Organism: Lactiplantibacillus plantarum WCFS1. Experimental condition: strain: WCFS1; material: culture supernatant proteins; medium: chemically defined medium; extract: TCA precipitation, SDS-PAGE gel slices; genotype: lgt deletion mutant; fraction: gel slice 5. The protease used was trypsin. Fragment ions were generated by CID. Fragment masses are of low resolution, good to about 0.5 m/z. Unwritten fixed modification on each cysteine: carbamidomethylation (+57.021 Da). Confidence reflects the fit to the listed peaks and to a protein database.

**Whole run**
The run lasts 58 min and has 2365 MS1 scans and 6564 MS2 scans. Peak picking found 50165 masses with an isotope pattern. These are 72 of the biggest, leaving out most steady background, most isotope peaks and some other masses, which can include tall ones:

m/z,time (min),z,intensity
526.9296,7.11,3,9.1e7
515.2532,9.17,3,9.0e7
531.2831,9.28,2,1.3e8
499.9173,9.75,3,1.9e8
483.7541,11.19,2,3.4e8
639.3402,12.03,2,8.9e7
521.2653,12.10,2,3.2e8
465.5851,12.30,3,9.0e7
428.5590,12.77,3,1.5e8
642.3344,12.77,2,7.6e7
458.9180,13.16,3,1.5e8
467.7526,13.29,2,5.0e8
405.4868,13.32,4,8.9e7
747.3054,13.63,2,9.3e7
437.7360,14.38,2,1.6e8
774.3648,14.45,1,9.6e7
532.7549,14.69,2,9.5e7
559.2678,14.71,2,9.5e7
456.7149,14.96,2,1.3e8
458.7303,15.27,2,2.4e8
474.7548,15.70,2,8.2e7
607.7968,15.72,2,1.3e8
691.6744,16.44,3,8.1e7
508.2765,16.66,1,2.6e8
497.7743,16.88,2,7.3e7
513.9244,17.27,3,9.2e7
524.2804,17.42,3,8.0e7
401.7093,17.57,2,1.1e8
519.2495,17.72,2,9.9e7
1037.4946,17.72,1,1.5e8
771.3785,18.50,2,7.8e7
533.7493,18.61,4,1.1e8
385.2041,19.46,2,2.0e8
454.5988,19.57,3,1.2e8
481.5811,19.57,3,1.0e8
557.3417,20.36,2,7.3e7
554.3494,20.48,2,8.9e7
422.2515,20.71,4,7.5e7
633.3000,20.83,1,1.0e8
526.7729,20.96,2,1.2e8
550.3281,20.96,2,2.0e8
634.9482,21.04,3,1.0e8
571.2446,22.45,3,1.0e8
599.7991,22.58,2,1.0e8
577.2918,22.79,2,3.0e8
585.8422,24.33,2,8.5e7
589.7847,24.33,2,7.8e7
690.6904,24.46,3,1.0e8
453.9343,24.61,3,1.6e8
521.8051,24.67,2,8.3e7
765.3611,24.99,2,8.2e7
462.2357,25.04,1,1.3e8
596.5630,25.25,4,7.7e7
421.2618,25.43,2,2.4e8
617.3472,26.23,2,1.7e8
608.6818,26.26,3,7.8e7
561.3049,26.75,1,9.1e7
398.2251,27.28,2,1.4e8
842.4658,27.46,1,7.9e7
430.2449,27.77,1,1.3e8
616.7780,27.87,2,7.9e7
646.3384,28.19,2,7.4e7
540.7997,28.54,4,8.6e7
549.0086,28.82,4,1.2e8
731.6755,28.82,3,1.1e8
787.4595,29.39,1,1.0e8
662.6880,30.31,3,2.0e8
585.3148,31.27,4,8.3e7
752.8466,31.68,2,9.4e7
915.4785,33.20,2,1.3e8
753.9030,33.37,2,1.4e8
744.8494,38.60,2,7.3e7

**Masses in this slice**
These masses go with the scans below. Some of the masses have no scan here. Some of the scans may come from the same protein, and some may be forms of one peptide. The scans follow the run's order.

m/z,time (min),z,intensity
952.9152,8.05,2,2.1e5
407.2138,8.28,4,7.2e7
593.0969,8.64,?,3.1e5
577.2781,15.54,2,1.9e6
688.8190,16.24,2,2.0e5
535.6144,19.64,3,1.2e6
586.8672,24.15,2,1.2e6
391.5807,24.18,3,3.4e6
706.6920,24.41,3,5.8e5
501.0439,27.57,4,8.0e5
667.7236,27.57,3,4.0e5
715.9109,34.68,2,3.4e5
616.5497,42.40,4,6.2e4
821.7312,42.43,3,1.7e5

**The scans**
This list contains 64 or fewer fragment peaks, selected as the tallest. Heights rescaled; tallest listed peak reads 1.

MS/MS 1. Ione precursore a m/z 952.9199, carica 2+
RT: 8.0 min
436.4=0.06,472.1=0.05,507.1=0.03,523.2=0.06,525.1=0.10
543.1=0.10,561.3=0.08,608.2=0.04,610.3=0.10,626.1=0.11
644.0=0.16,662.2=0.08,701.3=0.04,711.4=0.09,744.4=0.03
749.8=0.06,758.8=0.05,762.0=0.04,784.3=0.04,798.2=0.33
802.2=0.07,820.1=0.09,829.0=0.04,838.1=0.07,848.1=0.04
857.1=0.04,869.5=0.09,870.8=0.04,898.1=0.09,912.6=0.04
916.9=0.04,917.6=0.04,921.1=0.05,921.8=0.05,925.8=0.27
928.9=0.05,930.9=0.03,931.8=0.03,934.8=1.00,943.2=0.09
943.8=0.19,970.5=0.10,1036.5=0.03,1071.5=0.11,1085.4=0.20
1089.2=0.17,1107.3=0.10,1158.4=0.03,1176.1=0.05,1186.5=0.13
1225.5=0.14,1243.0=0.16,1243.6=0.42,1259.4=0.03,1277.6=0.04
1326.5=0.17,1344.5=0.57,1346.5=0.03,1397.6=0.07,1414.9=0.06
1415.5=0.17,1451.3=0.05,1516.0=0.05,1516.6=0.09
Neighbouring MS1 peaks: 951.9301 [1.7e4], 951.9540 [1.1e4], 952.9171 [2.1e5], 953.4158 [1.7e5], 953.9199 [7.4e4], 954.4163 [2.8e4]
Plausible peptides:
#1 DDGTTATGTDTASTSSSTTK | high, 99%
Source protein: Cell surface protein, LPXTG-motif cell wall anchor (lp_2925, F9US12)
Assigned peaks: 436.4 is y4, 523.2 is y5, 610.3 is y6, 711.4 is y7, 798.2 is y8, 869.5 is y9, 970.5 is y10, 1085.4 is y11, 1186.5 is y12, 1243.6 is y13, 1344.5 is y14, 1415.5 is y15, 1516.6 is y16, 758.8 is y16^2, 838.1 is y18^2, 561.3 is b6, 662.2 is b7, 820.1 is b9, 1036.5 is b11, 1107.3 is b12, 1225.5 is y13-H2O, 1326.5 is y14-H2O, 1397.6 is y15-H2O, 472.1 is b5-H2O, 543.1 is b6-H2O, 701.3 is b8-H2O, 802.2 is b9-H2O, 1089.2 is b12-H2O, 1277.6 is b14-H2O, 943.8 is precursor-H2O^2

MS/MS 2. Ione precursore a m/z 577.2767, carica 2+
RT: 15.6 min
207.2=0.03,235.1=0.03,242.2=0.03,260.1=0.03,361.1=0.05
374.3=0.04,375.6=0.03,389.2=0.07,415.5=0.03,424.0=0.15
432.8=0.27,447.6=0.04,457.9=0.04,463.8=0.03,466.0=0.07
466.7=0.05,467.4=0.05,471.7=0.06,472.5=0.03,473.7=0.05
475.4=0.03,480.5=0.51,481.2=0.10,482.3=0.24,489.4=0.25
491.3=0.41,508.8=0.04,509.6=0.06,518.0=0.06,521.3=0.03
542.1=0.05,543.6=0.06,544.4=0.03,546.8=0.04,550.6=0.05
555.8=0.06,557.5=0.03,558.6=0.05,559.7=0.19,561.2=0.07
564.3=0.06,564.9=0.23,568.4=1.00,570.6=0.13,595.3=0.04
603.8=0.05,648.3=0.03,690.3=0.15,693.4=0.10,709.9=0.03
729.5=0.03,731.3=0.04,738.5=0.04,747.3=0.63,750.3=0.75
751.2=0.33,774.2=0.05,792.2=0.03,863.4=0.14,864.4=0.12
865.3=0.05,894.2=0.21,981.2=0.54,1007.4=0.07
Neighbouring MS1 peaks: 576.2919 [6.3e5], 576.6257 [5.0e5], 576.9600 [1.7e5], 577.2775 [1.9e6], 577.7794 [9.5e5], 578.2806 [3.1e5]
Plausible peptides:
#1 TASFGNSDNIK | high, 99%
Source protein: Serine protease HtrA (htrA, F9US66)
Assigned peaks: 489.4 is y4, 690.3 is y6, 747.3 is y7, 981.2 is y9, 491.3 is y9^2, 894.2 is b9, 1007.4 is b10, 482.3 is y9-H2O^2, 389.2 is b4-H2O, 561.2 is b6-NH3, 648.3 is b7-NH3, 568.4 is precursor-H2O^2

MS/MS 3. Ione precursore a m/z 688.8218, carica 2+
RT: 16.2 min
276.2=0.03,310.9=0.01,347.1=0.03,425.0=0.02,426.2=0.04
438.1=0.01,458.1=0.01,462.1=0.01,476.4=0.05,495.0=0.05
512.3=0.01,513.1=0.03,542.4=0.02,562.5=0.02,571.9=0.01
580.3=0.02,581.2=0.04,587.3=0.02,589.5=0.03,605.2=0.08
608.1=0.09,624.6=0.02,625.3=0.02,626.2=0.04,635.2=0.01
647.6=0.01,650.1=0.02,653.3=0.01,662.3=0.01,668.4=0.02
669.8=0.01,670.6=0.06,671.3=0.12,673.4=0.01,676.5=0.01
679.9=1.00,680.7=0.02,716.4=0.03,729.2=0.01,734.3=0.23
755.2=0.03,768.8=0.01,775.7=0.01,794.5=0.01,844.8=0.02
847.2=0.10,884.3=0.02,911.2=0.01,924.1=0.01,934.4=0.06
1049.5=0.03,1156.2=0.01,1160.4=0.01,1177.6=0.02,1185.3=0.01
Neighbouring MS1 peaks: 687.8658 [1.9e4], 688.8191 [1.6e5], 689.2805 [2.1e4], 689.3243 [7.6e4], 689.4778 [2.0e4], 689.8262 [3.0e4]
Plausible peptides:
#1 QAQDSIEEEATR | high, 99%
Source protein: Small ribosomal subunit protein uS2 (rpsB, Q88VJ4)
Assigned peaks: 276.2 is y2, 347.1 is y3, 476.4 is y4, 605.2 is y5, 734.3 is y6, 847.2 is y7, 934.4 is y8, 1049.5 is y9, 1177.6 is y10, 589.5 is y10^2, 716.4 is y6-H2O, 580.3 is y10-H2O^2, 425.0 is b4-H2O, 426.2 is b4-NH3, 513.1 is b5-NH3, 626.2 is b6-NH3, 755.2 is b7-NH3, 884.3 is b8-NH3, 679.9 is precursor-H2O^2

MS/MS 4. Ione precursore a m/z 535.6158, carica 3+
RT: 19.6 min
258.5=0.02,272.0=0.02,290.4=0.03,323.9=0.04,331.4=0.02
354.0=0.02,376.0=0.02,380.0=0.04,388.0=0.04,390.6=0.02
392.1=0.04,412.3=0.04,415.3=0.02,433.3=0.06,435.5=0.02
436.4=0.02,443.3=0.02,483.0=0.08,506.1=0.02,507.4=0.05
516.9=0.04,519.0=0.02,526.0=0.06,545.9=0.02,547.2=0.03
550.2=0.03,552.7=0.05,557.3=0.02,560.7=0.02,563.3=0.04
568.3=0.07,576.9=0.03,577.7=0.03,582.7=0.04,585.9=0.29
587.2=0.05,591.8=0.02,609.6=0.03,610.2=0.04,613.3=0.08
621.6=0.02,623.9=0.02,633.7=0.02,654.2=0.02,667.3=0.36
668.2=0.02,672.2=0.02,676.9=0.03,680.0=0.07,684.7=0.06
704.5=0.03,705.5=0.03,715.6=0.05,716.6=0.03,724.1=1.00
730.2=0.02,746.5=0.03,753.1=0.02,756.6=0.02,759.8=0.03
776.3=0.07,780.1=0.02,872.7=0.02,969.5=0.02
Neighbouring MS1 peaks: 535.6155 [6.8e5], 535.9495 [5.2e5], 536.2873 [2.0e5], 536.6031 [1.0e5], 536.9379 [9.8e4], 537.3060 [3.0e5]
Plausible peptides:
#1 SALYAHSVNDTVTVK | high, 99%
Source protein: Serine protease HtrA (htrA, F9US66)
Assigned peaks: 547.2 is y5, 776.3 is y7, 585.9 is y11^2, 667.3 is y12^2, 724.1 is y13^2, 272.0 is b3

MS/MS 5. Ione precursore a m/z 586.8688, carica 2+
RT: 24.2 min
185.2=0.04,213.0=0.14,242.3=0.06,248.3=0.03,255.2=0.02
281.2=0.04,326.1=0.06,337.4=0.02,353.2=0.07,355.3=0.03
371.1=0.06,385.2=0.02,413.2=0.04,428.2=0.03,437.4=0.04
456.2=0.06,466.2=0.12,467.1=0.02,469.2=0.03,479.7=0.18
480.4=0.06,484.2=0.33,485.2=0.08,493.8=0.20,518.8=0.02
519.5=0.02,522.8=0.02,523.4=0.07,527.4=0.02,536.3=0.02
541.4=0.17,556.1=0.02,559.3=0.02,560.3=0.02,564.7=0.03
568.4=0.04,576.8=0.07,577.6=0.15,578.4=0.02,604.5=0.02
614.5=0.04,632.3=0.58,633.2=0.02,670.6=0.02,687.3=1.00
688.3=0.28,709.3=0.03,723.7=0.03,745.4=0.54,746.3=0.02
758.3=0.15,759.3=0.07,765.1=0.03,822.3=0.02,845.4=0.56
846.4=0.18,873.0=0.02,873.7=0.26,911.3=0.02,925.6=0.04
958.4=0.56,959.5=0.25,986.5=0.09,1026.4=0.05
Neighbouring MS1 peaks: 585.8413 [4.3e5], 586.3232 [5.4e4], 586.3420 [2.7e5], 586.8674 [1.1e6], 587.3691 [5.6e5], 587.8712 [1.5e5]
Plausible peptides:
#1 SVLKLPTSVTK | high, 99%
Source protein: Serine protease HtrA (htrA, F9US66)
Assigned peaks: 632.3 is y6, 745.4 is y7, 873.7 is y8, 437.4 is y8^2, 986.5 is y9, 493.8 is y9^2, 428.2 is b4, 541.4 is b5, 925.6 is b9, 523.4 is b5-H2O, 577.6 is precursor-H2O^2, 633.2 is y6+i, 746.3 is y7+i

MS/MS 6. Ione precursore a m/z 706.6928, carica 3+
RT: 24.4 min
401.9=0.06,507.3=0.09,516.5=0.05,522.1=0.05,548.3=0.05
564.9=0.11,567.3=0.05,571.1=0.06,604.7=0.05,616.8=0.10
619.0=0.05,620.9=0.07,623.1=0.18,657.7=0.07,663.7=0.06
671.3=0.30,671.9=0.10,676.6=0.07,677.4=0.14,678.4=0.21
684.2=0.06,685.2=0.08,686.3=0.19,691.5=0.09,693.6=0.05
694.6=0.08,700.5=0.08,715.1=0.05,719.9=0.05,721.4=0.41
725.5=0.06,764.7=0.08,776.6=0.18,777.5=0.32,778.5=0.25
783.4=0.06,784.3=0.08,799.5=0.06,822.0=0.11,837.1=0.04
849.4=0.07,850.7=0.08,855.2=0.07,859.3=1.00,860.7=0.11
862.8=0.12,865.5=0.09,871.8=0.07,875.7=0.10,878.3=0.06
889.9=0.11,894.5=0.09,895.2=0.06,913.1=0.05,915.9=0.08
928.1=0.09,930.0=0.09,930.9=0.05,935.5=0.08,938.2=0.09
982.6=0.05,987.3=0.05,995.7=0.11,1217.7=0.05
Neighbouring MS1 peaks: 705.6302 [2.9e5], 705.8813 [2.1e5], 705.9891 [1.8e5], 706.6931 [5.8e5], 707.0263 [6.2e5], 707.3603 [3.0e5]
Plausible peptides:
#1 SGDAAYIVTNNHVVSGSSAIR | high, 99%
Source protein: Serine protease HtrA (htrA, F9US66)
Assigned peaks: 677.4 is y7, 776.6 is y8, 875.7 is y9, 620.9 is y12^2, 671.3 is y13^2, 859.3 is y16^2, 894.5 is y17^2, 930.0 is y18^2, 678.4 is b7, 837.1 is b17^2, 516.5 is y5-NH3, 721.4 is b14^2 or y14^2, 777.5 is b8 or y15^2

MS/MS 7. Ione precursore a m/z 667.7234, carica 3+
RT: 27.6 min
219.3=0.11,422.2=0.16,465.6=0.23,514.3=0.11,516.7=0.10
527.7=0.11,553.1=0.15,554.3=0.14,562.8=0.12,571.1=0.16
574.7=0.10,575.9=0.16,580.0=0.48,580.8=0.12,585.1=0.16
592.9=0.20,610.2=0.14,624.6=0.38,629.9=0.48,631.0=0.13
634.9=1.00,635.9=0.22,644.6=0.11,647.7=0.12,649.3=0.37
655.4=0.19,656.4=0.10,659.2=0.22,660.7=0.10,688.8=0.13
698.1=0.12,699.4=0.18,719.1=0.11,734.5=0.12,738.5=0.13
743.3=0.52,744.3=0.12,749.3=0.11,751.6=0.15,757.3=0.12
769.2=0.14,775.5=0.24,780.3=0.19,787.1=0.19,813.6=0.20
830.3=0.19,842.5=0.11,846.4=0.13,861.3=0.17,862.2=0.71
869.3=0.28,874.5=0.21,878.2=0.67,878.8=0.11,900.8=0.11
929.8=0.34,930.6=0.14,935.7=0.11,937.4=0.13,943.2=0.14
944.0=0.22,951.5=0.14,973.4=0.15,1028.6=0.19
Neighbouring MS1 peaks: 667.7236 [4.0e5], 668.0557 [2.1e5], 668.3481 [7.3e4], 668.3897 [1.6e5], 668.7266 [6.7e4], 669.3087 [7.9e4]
Plausible peptides:
#1 VFENNKAAVVSVINLQKK | high, 99%
Source protein: Serine protease HtrA (htrA, F9US66)
Assigned peaks: 842.5 is y7, 929.8 is y8, 1028.6 is y9, 699.4 is y13^2, 813.6 is y15^2, 878.2 is y16^2, 951.5 is y17^2, 634.9 is y17^3, 874.5 is b8, 973.4 is b9, 629.9 is b12^2, 580.0 is b11^2 or y16-H2O^3, 743.3 is y6 or b14^2, 930.6 is y8+i

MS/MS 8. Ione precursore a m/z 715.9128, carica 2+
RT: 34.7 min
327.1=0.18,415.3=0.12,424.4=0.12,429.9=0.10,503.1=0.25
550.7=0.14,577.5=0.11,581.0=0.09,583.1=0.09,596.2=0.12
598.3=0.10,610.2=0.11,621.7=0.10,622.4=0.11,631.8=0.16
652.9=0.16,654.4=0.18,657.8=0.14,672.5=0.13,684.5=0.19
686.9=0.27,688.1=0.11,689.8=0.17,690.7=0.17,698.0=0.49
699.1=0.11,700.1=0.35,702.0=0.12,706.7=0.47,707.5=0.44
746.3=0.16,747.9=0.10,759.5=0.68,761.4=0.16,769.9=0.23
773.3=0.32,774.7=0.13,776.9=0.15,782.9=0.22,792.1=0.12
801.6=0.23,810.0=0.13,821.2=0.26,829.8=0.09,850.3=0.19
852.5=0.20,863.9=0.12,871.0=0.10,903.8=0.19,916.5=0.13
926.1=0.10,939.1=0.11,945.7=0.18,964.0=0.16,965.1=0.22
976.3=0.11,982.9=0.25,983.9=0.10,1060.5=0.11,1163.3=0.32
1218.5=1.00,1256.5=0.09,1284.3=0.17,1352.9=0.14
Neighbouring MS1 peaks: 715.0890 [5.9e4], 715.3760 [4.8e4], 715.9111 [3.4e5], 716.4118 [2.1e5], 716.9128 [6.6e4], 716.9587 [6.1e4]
Plausible peptides:
#1 IVGTDSVTDLAVLK | high, 99%
Source protein: Serine protease HtrA (htrA, F9US66)
Assigned peaks: 759.5 is y7, 945.7 is y9, 1060.5 is y10, 1218.5 is y12, 773.3 is b8, 654.4 is b7-H2O, 706.7 is precursor-H2O^2

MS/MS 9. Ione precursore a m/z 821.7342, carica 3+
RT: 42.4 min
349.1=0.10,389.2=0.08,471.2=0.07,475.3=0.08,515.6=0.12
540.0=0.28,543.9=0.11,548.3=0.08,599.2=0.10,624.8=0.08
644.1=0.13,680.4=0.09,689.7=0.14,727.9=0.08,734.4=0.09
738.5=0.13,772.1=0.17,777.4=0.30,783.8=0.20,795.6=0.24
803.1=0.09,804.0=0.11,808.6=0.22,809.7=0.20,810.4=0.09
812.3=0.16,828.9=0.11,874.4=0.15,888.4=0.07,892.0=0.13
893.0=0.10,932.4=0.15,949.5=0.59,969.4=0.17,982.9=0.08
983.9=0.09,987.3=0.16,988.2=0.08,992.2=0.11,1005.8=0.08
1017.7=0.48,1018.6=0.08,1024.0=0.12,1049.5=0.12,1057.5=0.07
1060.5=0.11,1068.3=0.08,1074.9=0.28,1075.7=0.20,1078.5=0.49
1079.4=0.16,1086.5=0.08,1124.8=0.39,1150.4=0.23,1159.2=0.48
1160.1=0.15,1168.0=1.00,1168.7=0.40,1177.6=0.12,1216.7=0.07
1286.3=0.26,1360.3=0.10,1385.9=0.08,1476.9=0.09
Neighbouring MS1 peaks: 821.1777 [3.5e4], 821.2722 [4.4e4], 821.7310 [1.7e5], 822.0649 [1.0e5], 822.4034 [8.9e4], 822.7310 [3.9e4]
Plausible peptides:
#1 KSVDSLEDIVEAVEGDNDAKSDK | high, 99%
Source protein: Small ribosomal subunit protein uS2 (rpsB, Q88VJ4)
Assigned peaks: 349.1 is y3, 548.3 is y5, 777.4 is y7, 389.2 is y7^2, 949.5 is y9, 475.3 is y9^2, 1078.5 is y10, 540.0 is y10^2, 1177.6 is y11, 624.8 is y12^2, 689.7 is y13^2, 795.6 is y15^2, 1017.7 is y19^2, 1124.8 is y21^2, 1168.0 is y22^2, 874.4 is b8, 1086.5 is b10, 543.9 is b10^2, 644.1 is b12^2, 1159.2 is b22^2, 1060.5 is y10-H2O, 680.4 is y13-H2O^2, 892.0 is b17-H2O^2, 1079.4 is y10+i

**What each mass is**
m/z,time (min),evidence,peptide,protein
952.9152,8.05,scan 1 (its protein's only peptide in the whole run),DDGTTATGTDTASTSSSTTK,"Cell surface protein, LPXTG-motif cell wall anchor (F9US12) (rests on one peptide)"
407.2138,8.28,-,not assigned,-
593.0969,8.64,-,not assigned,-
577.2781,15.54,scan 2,TASFGNSDNIK,htrA
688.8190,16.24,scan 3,QAQDSIEEEATR,rpsB
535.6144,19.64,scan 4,SALYAHSVNDTVTVK,htrA
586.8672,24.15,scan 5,SVLKLPTSVTK,htrA
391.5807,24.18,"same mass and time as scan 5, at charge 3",SVLKLPTSVTK,htrA
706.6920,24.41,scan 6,SGDAAYIVTNNHVVSGSSAIR,htrA
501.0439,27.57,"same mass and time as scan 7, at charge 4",VFENNKAAVVSVINLQKK,htrA
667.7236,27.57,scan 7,VFENNKAAVVSVINLQKK,htrA
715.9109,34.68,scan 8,IVGTDSVTDLAVLK,htrA
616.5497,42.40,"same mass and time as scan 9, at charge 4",KSVDSLEDIVEAVEGDNDAKSDK,rpsB
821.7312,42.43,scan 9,KSVDSLEDIVEAVEGDNDAKSDK,rpsB

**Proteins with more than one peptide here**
- Scans 2, 4, 5, 6, 7 and 8: 6 peptides of Serine protease HtrA (htrA, F9US66). These scans cover residues 69-86, 131-151, 164-177, 186-196, 330-340 and 380-394 of its 420 residues.
- Scans 3 and 9: 2 peptides of Small ribosomal subunit protein uS2 (rpsB, Q88VJ4). These scans cover residues 75-86 and 245-267 of its 267 residues.